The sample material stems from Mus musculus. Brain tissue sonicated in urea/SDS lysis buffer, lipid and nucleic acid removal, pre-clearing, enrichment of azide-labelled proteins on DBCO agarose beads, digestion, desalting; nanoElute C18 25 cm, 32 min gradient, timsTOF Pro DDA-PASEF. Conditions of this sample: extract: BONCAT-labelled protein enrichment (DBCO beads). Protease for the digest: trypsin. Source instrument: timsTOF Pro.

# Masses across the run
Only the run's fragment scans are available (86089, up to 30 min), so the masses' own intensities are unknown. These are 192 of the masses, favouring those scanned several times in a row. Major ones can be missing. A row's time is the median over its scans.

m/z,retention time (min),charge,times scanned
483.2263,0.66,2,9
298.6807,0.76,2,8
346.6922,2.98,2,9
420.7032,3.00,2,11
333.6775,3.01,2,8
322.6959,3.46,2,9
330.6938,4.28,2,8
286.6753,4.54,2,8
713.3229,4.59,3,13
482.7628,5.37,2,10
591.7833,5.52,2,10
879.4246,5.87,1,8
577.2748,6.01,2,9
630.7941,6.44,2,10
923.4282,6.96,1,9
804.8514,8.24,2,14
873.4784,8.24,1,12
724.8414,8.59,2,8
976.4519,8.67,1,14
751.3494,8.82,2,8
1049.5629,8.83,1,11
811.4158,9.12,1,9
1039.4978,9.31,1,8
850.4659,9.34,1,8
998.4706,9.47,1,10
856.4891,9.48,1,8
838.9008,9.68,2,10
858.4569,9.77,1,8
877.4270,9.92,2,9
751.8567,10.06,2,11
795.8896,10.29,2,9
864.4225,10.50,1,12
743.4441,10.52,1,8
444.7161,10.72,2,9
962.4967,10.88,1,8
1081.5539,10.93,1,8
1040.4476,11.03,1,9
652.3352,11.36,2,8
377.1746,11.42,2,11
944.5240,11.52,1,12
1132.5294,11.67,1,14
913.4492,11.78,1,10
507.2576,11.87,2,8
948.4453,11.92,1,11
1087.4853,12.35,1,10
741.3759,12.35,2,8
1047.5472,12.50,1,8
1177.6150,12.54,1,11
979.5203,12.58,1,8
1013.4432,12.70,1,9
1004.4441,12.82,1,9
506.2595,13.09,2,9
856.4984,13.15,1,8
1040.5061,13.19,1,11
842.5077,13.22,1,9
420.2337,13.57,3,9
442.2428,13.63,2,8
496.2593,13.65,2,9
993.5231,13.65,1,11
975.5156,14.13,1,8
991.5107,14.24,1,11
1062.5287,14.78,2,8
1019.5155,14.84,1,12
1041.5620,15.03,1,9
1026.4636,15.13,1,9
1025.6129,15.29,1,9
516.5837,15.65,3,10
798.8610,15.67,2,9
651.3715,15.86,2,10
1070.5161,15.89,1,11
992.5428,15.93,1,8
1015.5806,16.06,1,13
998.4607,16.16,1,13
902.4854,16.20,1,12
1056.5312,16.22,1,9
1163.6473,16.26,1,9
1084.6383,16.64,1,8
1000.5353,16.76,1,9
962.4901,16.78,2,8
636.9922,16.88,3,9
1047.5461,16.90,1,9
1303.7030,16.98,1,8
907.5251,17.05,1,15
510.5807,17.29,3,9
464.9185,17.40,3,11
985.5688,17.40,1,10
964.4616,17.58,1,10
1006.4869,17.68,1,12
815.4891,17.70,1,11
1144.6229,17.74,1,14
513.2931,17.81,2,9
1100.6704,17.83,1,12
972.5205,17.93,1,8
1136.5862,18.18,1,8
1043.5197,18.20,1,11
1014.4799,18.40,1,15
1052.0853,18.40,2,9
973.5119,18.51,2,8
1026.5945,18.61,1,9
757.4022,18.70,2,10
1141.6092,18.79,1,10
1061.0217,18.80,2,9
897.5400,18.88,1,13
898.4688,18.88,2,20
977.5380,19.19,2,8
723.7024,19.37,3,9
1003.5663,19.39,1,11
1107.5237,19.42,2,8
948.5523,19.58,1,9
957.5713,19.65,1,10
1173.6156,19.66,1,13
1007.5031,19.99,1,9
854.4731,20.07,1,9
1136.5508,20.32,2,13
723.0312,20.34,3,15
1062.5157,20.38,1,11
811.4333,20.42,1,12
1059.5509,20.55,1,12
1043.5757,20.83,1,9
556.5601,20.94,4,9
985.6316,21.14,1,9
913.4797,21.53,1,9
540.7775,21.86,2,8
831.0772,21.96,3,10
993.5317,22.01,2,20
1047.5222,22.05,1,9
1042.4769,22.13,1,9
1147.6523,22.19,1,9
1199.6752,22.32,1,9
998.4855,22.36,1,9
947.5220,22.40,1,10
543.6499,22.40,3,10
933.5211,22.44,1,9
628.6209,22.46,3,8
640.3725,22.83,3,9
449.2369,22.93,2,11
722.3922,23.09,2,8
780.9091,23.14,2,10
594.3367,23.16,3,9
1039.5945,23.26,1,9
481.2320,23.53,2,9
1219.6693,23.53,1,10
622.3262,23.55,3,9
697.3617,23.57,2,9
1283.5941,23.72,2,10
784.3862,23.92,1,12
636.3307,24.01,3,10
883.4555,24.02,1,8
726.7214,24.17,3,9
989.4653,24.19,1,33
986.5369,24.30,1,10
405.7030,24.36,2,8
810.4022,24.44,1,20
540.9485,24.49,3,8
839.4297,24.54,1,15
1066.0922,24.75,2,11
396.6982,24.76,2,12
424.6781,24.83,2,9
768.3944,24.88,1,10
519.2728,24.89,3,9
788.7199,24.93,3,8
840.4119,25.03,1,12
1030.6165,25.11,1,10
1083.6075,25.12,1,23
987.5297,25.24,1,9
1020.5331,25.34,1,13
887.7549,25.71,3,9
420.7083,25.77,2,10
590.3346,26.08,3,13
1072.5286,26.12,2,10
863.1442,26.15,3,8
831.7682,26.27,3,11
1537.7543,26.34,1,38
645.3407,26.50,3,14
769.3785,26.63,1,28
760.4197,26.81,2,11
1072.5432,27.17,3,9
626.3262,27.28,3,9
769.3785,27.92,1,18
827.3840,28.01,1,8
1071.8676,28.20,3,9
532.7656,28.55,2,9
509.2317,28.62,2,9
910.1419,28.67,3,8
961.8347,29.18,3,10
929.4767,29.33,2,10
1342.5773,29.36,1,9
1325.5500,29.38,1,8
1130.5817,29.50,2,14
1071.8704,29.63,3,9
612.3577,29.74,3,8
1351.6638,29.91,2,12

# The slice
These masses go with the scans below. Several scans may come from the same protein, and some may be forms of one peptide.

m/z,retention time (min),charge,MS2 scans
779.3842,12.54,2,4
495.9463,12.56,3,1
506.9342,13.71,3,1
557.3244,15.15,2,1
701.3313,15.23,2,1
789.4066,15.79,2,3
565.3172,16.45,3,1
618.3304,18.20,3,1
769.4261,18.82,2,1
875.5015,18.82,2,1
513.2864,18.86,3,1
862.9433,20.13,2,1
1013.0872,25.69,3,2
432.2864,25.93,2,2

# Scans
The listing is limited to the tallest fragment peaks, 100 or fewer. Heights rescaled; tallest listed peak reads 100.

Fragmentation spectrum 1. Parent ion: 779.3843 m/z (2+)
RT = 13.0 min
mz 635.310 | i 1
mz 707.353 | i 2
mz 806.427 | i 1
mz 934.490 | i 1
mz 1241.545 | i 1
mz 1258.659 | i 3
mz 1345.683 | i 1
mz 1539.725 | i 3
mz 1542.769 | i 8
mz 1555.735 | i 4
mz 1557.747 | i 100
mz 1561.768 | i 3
Marked peaks:
b5: 635.310
b10: 1241.545
prec: 1557.747
Top candidate: RSLYDQYGEEGLK
Probability correct: 60%
Next best: another sequence or form (confidence 40%)
Source protein: DnaJ homolog subfamily B member 5 (Dnajb5, O89114), if the peptide is right

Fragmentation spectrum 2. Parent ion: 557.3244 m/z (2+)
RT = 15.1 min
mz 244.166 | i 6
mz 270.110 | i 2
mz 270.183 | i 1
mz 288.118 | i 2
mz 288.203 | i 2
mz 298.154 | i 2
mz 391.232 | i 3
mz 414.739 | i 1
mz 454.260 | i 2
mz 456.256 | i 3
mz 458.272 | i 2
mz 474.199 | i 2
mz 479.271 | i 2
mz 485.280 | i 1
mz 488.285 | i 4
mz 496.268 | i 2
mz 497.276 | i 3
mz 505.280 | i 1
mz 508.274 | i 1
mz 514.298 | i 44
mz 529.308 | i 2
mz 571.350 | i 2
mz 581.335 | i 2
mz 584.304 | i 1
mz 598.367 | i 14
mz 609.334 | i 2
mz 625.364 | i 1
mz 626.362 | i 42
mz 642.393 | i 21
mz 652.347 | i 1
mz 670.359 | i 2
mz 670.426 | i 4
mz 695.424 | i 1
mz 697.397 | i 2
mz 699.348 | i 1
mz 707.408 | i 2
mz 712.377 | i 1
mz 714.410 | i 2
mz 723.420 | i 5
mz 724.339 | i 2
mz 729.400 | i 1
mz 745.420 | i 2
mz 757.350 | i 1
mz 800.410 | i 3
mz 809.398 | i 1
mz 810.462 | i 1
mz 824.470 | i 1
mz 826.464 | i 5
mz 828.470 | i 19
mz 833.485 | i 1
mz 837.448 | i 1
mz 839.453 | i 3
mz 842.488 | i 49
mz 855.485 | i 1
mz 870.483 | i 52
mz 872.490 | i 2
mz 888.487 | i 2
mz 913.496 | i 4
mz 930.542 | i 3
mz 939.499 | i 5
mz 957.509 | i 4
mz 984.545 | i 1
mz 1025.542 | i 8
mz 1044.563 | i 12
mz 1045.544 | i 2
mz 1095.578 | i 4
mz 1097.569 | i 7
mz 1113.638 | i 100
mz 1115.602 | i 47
Marked peaks:
y2: 244.166
y3: 391.232
b4: 456.256
y4: 488.285
a6: 598.367
b6-17: 609.334
b6: 626.362
a7: 695.424
b7: 723.420
a8: 842.488
b8: 870.483
prec: 1113.638
Top candidate: LRGEGLPFPK
Probability correct: 90%
Next best: none
Source protein: DnaJ homolog subfamily B member 5 (Dnajb5, O89114)

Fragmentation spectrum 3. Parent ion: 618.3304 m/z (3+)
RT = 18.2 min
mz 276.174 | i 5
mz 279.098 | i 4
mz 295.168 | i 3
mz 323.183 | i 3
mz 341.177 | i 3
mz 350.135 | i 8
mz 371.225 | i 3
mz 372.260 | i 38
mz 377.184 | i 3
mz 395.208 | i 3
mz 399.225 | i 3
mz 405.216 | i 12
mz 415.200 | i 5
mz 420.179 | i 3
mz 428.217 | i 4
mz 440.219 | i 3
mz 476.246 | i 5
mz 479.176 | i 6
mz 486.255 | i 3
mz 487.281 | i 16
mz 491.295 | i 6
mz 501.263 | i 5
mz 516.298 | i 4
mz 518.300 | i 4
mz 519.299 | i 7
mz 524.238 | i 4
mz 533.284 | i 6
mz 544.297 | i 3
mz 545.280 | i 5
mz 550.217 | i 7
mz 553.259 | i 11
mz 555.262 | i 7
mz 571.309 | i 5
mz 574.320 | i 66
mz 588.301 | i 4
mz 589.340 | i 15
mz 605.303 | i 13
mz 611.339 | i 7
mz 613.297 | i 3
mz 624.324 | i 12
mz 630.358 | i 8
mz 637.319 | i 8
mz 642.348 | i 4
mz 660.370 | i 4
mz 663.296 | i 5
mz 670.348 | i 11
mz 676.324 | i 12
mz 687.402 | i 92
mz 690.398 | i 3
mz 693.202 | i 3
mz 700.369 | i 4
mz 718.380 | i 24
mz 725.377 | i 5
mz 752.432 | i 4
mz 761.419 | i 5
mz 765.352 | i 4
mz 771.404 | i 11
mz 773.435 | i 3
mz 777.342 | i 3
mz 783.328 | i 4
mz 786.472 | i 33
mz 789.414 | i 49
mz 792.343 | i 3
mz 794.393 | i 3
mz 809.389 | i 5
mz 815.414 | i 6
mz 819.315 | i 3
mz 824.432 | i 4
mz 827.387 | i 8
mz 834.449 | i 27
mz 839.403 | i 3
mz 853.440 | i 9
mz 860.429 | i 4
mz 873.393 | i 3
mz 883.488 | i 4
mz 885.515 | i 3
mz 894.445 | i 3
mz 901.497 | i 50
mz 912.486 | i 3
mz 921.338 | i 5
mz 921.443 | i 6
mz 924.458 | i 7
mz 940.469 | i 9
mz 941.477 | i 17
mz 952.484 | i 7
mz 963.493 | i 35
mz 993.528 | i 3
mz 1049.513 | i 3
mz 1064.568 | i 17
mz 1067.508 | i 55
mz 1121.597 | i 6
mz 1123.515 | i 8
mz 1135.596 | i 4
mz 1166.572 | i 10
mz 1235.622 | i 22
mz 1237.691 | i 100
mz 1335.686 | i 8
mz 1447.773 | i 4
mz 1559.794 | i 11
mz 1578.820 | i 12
Marked peaks:
b2: 276.174
int(YD): 279.098
b5^2+: 295.168
int(AYD): 350.135
y3: 372.260
b7^2+: 395.208
b3: 405.216
int(SDPK): 428.217
int(EAYD): 479.176
y4: 487.281
b4-17: 501.263
b4: 518.300
y5: 574.320
b5: 589.340
y6: 687.402
b6-18: 700.369
b6: 718.380
a7: 761.419
b7-18: 771.404
y7: 786.472
b7: 789.414
y15^2+: 853.440
y8-18: 883.488
y8: 901.497
b8: 952.484
b9-18: 1049.513
y9: 1064.568
b9: 1067.508
y10: 1135.596
b10: 1166.572
y12: 1335.686
y14-18: 1559.794
Top candidate: FKEIAEAYDVLSDPKK
Probability correct: 99%
Next best: none
Source protein: DnaJ homolog subfamily B member 5 (Dnajb5, O89114)
Another precursor seems to contribute: LC(cam)EGFNEVLR (2+), giving y5 630.358, y7 834.449, y8 963.493, y9 1123.515

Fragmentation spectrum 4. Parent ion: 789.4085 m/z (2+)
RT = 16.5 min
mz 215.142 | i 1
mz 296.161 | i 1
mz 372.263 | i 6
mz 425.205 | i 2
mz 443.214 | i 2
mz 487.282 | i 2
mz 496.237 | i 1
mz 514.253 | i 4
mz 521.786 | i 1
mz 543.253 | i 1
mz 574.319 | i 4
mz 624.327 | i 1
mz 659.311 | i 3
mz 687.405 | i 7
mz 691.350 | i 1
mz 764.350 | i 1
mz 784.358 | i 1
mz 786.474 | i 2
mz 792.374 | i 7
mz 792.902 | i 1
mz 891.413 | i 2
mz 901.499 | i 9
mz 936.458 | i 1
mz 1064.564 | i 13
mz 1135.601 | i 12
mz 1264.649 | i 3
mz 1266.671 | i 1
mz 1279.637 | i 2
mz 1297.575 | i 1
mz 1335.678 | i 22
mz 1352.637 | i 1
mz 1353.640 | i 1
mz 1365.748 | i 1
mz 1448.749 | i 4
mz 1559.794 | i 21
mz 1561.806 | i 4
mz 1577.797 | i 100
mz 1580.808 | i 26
Compared with scan 3, this peptide measures about 275.17 Da lighter. Recurring here: scan 3's y4, y5, y6, y7, y8, y9, y10 and y12. Moved by the same mass: that scan's b6 to 443.214 (b4 here), b7 to 514.253 (b5 here), b10 to 891.413 (b8 here).
Marked peaks:
a2: 215.142
b3-18: 296.161
y3: 372.263
b4-18: 425.205
b4: 443.214
y4: 487.282
b5-18: 496.237
b5: 514.253
y5: 574.319
b6-18: 659.311
y6: 687.405
y7: 786.474
b8: 891.413
y8: 901.499
y9: 1064.564
y10: 1135.601
y11: 1264.649
y12: 1335.678
y13: 1448.749
Top candidate: EIAEAYDVLSDPKK
Probability correct: 99%
Next best: none
Source protein: DnaJ homolog subfamily B member 5 (Dnajb5, O89114)

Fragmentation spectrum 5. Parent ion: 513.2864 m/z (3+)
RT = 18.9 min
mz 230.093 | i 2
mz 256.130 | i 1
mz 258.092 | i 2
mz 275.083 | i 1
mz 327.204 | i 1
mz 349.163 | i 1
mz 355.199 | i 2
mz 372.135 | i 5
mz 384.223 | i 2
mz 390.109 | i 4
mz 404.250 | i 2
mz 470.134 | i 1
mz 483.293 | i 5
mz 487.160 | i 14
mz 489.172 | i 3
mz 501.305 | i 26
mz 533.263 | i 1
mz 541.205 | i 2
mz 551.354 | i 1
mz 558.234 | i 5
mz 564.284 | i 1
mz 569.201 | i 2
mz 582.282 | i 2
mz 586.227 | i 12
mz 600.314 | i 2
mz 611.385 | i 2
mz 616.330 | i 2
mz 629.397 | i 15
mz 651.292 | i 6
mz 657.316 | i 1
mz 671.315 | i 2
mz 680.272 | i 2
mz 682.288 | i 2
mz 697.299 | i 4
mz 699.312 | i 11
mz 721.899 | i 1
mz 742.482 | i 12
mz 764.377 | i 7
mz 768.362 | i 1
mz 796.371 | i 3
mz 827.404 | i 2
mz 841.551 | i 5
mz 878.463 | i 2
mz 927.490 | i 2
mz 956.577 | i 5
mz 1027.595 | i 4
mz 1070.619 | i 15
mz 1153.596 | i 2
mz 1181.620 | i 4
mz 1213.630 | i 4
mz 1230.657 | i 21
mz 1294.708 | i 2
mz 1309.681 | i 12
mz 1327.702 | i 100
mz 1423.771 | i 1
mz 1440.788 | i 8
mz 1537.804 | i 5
Marked peaks:
int(PGT): 256.130
int(PC(cam)): 258.092
int(C(cam)N): 275.083
int(PGTV): 355.199
int(PC(cam)N): 372.135
int(KPGT): 384.223
int(C(cam)ND): 390.109
y4: 404.250
y5-18: 483.293
int(PC(cam)ND): 487.160
y5: 501.305
int(PC(cam)NDV): 586.227
y6-18: 611.385
y6: 629.397
b6-17: 680.272
b6: 697.299
int(PC(cam)NDVI): 699.312
y7: 742.482
b7: 796.371
y8: 841.551
y9: 956.577
y10: 1070.619
y11-17: 1213.630
y11: 1230.657
y12-18: 1309.681
y12: 1327.702
y13-17: 1423.771
y13: 1440.788
Top candidate: PLPC(cam)NDVIKPGTVK
Probability correct: 99%
Next best: none
Source protein: DnaJ homolog subfamily B member 5 (Dnajb5, O89114)

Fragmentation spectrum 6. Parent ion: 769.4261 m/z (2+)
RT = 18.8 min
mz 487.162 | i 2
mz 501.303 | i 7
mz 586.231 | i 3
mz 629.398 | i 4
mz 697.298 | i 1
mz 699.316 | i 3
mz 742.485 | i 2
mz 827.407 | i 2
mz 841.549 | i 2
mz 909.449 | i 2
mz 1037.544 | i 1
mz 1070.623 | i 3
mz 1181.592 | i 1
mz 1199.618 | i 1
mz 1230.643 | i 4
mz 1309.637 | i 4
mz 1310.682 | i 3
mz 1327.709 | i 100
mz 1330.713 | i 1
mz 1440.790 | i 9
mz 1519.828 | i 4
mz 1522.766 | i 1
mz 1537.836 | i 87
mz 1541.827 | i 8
Same neutral mass as scan 5, in a different charge state and at about the same time. Shared peaks include that scan's y5, y6, y7, y8, y10, y11, y12 and y13.
Marked peaks:
int(PC(cam)ND): 487.162
y5: 501.303
int(PC(cam)NDV): 586.231
y6: 629.398
b6: 697.298
int(PC(cam)NDVI): 699.316
y7: 742.485
y8: 841.549
b8: 909.449
b9: 1037.544
y10: 1070.623
y11: 1230.643
y12-17: 1310.682
y12: 1327.709
y13: 1440.790
prec: 1537.836
Top candidate: PLPC(cam)NDVIKPGTVK
Probability correct: 99%
Next best: none
Source protein: DnaJ homolog subfamily B member 5 (Dnajb5, O89114)

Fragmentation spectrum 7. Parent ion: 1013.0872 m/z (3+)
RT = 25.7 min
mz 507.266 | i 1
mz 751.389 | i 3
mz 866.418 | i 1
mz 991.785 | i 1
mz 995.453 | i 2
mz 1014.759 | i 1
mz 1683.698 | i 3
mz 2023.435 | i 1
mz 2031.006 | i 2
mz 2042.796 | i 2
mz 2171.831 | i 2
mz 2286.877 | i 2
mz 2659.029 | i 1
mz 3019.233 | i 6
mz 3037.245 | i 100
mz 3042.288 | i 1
Marked peaks:
y5: 507.266
y7: 751.389
y8: 866.418
b9: 995.453
b15: 1683.698
b18: 2042.796
b19: 2171.831
b20: 2286.877
b24: 2659.029
prec: 3037.245
Top candidate: STRPFSGFDPDDM(ox)DVDEDEDPFGAFGR
Probability correct: 90%
Next best: none
Source protein: DnaJ homolog subfamily B member 5 (Dnajb5, O89114)

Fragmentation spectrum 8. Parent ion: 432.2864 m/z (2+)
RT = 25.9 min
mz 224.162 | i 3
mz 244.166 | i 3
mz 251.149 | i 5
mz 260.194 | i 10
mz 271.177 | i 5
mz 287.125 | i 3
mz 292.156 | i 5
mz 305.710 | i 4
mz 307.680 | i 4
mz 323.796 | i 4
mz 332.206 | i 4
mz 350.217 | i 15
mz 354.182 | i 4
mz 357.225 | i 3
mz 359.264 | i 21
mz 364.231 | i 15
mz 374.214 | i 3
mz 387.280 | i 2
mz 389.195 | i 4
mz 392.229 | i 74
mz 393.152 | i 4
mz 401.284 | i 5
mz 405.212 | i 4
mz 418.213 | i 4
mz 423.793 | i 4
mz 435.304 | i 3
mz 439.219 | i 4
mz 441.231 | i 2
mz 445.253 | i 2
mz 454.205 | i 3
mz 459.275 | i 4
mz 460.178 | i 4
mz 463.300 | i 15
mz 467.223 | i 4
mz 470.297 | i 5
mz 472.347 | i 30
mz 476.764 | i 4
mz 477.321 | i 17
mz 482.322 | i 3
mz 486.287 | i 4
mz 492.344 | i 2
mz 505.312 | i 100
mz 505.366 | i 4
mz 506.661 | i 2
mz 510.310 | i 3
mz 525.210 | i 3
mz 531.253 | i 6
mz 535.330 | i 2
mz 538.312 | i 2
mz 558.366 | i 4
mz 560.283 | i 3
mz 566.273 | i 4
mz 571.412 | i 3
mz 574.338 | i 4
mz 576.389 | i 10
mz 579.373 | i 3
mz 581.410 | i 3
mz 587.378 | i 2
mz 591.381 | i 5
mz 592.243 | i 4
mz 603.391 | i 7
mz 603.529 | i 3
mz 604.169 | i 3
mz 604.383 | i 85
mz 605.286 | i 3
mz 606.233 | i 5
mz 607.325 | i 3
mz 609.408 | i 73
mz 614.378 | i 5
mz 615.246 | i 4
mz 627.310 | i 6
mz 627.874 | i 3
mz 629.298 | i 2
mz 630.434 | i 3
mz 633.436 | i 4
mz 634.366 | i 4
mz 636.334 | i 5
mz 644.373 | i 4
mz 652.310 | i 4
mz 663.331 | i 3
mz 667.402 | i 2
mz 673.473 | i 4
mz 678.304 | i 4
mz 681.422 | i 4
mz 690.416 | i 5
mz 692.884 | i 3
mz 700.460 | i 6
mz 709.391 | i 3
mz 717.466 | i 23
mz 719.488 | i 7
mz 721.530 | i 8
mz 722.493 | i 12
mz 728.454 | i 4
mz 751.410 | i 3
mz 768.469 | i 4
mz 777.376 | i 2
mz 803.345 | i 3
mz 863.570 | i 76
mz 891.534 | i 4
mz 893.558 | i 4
Marked peaks:
int(LH): 251.149
y2: 260.194
int(HIV): 350.217
y3: 359.264
a3: 364.231
b3-18: 374.214
b3: 392.229
int(LHIV): 463.300
y4: 472.347
a4: 477.321
b4: 505.312
a5: 576.389
b5: 604.383
y5: 609.408
b6: 717.466
y6: 722.493
prec: 863.570
Top candidate: (fo)-ILHIVIK
Probability correct: 85%
Next best: another sequence or form (confidence 15%)
Source protein: DnaJ homolog subfamily B member 5 (Dnajb5, O89114)

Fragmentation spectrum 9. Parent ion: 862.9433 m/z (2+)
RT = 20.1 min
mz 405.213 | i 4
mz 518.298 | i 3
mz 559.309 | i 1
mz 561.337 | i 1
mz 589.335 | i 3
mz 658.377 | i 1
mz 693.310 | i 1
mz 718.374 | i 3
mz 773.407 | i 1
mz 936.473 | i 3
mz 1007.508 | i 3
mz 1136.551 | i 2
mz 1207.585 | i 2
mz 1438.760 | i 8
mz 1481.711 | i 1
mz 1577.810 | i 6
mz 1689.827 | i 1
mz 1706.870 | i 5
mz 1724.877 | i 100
Against scan 3, the neutral mass is about 128.10 Da lighter. Shared peaks include that scan's b3, b4, b5 and b6. Shifted by that mass: scan 3's y6 to 559.309 (y5 here), y7 to 658.377 (y6 here), y8 to 773.407 (y7 here), y9 to 936.473 (y8 here), y10 to 1007.508 (y9 here).
Marked peaks:
b3: 405.213
b4: 518.298
y5: 559.309
a5: 561.337
b5: 589.335
y6: 658.377
b6: 718.374
y7: 773.407
y8: 936.473
y9: 1007.508
y10: 1136.551
y11: 1207.585
b13: 1481.711
y14: 1577.810
prec: 1724.877
Top candidate: FKEIAEAYDVLSDPK
Probability correct: 99%
Next best: none
Source protein: DnaJ homolog subfamily B member 5 (Dnajb5, O89114)

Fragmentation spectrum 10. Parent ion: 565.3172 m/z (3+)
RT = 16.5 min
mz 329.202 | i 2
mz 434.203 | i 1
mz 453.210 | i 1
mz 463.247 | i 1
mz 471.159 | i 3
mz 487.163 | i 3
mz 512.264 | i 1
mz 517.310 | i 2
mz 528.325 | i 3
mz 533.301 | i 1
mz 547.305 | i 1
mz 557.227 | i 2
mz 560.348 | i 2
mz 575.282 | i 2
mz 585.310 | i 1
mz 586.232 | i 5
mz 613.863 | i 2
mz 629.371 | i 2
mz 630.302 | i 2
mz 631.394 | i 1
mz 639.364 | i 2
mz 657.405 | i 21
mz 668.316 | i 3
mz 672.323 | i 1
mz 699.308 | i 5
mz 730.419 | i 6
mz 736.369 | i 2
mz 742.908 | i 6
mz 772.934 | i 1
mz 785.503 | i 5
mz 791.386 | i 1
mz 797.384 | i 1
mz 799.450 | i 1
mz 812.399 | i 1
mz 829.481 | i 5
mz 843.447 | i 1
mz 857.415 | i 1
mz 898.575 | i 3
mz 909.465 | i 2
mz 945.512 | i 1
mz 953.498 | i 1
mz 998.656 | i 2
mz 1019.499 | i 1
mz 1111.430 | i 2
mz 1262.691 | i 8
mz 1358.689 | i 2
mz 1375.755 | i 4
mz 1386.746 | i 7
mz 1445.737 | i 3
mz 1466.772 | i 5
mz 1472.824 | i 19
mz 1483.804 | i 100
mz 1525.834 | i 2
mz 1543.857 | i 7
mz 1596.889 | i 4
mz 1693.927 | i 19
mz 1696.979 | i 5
Relative to scan 6, the neutral mass is about 156.09 Da heavier. Shared peaks include scan 6's b8. Moved by the same mass: scan 6's y5 to 657.405 (y6 here), y6 to 785.503 (y7 here), y7 to 898.575 (y8 here), y11 to 1386.746 (y12 here), y12 to 1483.804 (y13 here).
Marked peaks:
y6^2+: 329.202
int(PC(cam)ND): 487.163
y5: 560.348
int(PC(cam)NDV): 586.232
y11^2+: 613.863
y6: 657.405
int(PC(cam)NDVI): 699.308
y7: 785.503
y8: 898.575
b8: 909.465
y12: 1386.746
y13-17: 1466.772
y13: 1483.804
y14: 1596.889
Top candidate: PLPC(cam)NDVIKPGTVKR
Probability correct: 99%
Next best: none
Source protein: DnaJ homolog subfamily B member 5 (Dnajb5, O89114)

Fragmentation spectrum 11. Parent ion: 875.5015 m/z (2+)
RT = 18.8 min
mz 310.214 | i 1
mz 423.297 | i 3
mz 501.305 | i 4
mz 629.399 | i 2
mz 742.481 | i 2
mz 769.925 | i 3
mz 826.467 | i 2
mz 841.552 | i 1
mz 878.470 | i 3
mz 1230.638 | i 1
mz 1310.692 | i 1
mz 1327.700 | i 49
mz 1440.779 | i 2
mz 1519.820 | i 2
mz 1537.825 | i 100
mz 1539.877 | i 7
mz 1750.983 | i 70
Relative to scan 6, this peptide measures about 212.15 Da heavier. The peaks in common include that scan's y5, y6, y7, y8, y11, y12 and y13.
Marked peaks:
b3: 310.214
b4: 423.297
y5: 501.305
y6: 629.399
y7: 742.481
y8: 841.552
y11: 1230.638
y12-17: 1310.692
y12: 1327.700
y13: 1440.779
y14-18: 1519.820
y14: 1537.825
Top candidate: VIPLPC(cam)NDVIKPGTVK
Probability correct: 99%
Next best: none
Source protein: DnaJ homolog subfamily B member 5 (Dnajb5, O89114)

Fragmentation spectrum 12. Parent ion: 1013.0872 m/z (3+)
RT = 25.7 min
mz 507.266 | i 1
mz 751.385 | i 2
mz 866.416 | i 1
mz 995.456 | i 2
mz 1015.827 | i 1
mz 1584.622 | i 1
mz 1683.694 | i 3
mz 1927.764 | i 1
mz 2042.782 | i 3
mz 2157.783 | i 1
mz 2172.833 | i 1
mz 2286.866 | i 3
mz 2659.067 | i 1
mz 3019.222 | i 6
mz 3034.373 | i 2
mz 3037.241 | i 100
The same precursor as scan 7 and at about the same time. Shared peaks include scan 7's b9, b15, b18, b20, b24, y5, y7 and y8.
Marked peaks:
y5: 507.266
y7: 751.385
y8: 866.416
b9: 995.456
b14: 1584.622
b15: 1683.694
b17: 1927.764
b18: 2042.782
y19: 2157.783
b20: 2286.866
b24: 2659.067
prec: 3037.241
Top candidate: STRPFSGFDPDDM(ox)DVDEDEDPFGAFGR
Probability correct: 90%
Next best: none
Source protein: DnaJ homolog subfamily B member 5 (Dnajb5, O89114)

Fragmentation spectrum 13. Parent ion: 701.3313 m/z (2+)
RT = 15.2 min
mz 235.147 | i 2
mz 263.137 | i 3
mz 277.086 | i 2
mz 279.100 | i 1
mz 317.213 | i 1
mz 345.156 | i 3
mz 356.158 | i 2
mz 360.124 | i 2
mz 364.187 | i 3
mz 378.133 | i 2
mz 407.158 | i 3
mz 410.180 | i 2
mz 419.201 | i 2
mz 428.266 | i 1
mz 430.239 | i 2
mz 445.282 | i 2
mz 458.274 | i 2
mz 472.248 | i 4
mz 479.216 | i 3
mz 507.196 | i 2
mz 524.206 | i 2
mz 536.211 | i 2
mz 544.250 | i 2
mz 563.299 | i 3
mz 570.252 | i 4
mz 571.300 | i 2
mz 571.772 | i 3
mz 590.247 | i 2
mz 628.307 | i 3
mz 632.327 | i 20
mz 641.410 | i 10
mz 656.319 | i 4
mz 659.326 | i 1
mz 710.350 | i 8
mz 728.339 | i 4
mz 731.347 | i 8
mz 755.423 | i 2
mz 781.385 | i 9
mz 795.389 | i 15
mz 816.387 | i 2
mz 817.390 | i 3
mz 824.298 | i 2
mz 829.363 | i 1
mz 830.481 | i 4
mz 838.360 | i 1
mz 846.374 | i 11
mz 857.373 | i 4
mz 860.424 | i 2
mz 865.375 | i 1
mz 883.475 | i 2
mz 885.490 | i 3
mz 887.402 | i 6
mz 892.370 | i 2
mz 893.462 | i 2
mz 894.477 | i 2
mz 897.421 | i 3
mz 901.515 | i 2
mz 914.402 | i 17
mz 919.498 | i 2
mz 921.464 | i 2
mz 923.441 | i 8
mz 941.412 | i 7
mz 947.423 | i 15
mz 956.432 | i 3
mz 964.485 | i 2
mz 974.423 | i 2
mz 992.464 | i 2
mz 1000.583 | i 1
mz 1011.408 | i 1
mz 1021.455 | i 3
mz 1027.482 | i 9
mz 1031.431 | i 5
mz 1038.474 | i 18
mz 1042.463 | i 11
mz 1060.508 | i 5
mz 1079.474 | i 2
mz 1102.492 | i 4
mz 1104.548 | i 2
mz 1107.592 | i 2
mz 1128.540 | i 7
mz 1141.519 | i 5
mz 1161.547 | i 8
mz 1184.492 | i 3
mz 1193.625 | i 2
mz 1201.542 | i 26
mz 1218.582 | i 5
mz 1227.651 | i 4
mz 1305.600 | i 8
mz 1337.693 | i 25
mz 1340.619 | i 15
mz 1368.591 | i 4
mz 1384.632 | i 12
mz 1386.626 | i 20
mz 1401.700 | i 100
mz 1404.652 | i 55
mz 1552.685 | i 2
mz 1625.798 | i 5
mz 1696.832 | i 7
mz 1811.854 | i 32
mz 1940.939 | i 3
Marked peaks:
y3: 317.213
b3: 364.187
b4: 479.216
b5-17: 590.247
y6: 632.327
y7: 795.389
y8: 923.441
y9-17: 1021.455
y9: 1038.474
y10-17: 1184.492
y10: 1201.542
Top candidate: SLYDQYGEEGLK
Probability correct: 99%
Next best: none
Source protein: DnaJ homolog subfamily B member 5 (Dnajb5, O89114)

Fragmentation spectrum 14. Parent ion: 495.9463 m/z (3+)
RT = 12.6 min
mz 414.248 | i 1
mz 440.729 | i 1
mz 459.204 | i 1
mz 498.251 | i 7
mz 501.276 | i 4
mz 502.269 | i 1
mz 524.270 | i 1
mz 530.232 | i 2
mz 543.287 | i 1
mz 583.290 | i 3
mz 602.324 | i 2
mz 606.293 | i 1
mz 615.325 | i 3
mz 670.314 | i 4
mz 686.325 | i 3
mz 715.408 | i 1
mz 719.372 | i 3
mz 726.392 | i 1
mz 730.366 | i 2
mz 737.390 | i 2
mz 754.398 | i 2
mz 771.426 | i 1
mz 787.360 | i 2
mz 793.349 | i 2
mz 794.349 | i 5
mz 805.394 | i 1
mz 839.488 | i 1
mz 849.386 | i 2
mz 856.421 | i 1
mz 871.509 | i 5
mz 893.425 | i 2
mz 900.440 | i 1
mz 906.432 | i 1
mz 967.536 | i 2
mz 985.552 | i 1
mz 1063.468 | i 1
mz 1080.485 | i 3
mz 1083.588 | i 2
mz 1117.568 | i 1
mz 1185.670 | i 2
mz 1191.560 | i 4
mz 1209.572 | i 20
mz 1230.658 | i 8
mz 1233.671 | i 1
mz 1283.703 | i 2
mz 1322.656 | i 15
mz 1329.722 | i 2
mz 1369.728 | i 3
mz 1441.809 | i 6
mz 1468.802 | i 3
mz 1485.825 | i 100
Marked peaks:
y4: 501.276
y5: 602.324
b5: 615.325
y6: 715.408
b6-17: 754.398
b6: 771.426
y7: 871.509
b8-18: 967.536
b8: 985.552
y9: 1083.588
y10: 1230.658
y11-17: 1369.728
prec: 1485.825
Top candidate: VRFPDRLTPQTR
Probability correct: 90%
Next best: none
Source protein: DnaJ homolog subfamily B member 5 (Dnajb5, O89114)

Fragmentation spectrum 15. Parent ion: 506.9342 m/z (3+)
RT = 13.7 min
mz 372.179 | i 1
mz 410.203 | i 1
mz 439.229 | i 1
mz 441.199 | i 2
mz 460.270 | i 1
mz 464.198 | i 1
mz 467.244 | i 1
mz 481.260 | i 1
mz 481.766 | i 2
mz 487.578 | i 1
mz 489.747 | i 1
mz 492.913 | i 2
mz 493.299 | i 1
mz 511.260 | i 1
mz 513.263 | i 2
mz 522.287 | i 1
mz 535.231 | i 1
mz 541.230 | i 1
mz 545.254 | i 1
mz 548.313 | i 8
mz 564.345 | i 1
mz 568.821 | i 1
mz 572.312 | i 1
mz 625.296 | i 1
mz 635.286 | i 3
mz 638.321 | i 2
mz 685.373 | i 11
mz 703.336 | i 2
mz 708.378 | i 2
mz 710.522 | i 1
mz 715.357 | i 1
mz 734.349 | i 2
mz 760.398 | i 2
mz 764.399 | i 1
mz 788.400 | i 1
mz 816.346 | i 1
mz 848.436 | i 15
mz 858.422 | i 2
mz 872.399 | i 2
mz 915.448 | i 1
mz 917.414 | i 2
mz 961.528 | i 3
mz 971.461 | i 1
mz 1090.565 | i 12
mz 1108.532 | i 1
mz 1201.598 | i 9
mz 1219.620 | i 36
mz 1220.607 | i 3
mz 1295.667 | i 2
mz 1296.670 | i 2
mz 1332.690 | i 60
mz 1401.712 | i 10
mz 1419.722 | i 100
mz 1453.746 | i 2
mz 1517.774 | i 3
Marked peaks:
int(LEE): 372.179
y8^2+: 481.260
y5: 548.313
y6: 685.373
y7: 848.436
y8: 961.528
y9: 1090.565
y10-18: 1201.598
y11: 1332.690
y12-18: 1401.712
y12: 1419.722
Top candidate: VSLEEIYHGSTKR
Probability correct: 99%
Next best: none
Source protein: DnaJ homolog subfamily B member 5 (Dnajb5, O89114)

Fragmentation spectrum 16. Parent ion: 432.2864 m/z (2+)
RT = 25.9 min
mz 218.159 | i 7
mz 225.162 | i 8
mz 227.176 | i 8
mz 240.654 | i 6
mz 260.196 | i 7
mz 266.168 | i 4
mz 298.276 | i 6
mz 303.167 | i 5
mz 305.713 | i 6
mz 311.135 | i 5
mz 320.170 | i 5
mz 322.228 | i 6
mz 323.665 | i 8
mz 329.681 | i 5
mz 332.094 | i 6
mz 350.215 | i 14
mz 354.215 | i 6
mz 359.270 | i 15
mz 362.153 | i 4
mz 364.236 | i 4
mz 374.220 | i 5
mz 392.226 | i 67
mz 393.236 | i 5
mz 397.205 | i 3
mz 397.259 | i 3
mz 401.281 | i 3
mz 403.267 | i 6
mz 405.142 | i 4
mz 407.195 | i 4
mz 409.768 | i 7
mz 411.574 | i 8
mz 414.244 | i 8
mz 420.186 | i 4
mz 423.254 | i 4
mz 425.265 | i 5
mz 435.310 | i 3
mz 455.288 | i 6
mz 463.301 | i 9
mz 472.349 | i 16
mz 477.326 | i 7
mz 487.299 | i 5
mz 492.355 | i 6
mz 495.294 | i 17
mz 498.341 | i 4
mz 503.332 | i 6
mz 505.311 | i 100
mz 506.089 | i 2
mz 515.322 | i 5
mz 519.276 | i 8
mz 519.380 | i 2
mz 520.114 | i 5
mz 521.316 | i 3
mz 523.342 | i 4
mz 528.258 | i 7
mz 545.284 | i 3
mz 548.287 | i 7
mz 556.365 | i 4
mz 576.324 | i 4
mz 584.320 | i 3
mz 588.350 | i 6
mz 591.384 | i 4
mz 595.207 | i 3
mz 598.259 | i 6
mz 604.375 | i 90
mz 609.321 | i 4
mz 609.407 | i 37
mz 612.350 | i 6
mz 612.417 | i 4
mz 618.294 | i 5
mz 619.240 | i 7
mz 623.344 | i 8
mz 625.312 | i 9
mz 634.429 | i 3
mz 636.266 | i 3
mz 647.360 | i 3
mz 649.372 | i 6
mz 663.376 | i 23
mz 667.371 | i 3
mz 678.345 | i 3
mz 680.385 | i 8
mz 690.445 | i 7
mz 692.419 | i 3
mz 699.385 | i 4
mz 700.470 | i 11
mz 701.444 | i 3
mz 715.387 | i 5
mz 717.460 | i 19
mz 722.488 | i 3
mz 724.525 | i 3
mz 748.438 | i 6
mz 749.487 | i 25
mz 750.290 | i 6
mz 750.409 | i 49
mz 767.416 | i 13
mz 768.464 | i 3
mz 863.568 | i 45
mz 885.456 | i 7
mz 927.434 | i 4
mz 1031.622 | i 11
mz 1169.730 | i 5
The same precursor as scan 8 and at about the same time. Shared peaks include scan 8's b4, b5, b6, y2, y3, y4, y5 and y6.
Marked peaks:
a2: 227.176
y2: 260.196
int(HIV): 350.215
y3: 359.270
a3: 364.236
b3-18: 374.220
b3: 392.226
int(LHIV): 463.301
y4: 472.349
b4-18: 487.299
b4: 505.311
b5: 604.375
y5: 609.407
b6: 717.460
y6: 722.488
prec: 863.568
Top candidate: (fo)-ILHIVIK
Probability correct: 80%
Next best: another sequence or form (confidence 20%)
Source protein: DnaJ homolog subfamily B member 5 (Dnajb5, O89114), if the peptide is right

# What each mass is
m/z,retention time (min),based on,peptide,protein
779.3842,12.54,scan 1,RSLYDQYGEEGLK (uncertain),"Dnajb5, if the peptide is right"
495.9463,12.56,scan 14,VRFPDRLTPQTR,Dnajb5
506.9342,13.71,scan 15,VSLEEIYHGSTKR,Dnajb5
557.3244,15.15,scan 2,LRGEGLPFPK,Dnajb5
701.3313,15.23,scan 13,SLYDQYGEEGLK,Dnajb5
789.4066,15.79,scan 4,EIAEAYDVLSDPKK,Dnajb5
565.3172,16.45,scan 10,PLPC(cam)NDVIKPGTVKR,Dnajb5
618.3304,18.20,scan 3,FKEIAEAYDVLSDPKK,Dnajb5
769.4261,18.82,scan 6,PLPC(cam)NDVIKPGTVK,Dnajb5
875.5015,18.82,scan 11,VIPLPC(cam)NDVIKPGTVK,Dnajb5
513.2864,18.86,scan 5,PLPC(cam)NDVIKPGTVK,Dnajb5
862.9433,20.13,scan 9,FKEIAEAYDVLSDPK,Dnajb5
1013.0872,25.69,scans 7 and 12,STRPFSGFDPDDM(ox)DVDEDEDPFGAFGR,Dnajb5
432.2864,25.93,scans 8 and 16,(fo)-ILHIVIK,Dnajb5

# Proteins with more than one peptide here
- Scans 2, 3, 4, 5, 6, 7, 8, 9, 10, 11, 12, 13, 14 and 15: 12 peptides of DnaJ homolog subfamily B member 5 (Dnajb5, O89114). These scans cover residues 45-60, 62-73, 117-143, 177-189, 210-216, 287-313 and 327-338 of its 348 residues. Scans 1 and 16 may belong here too.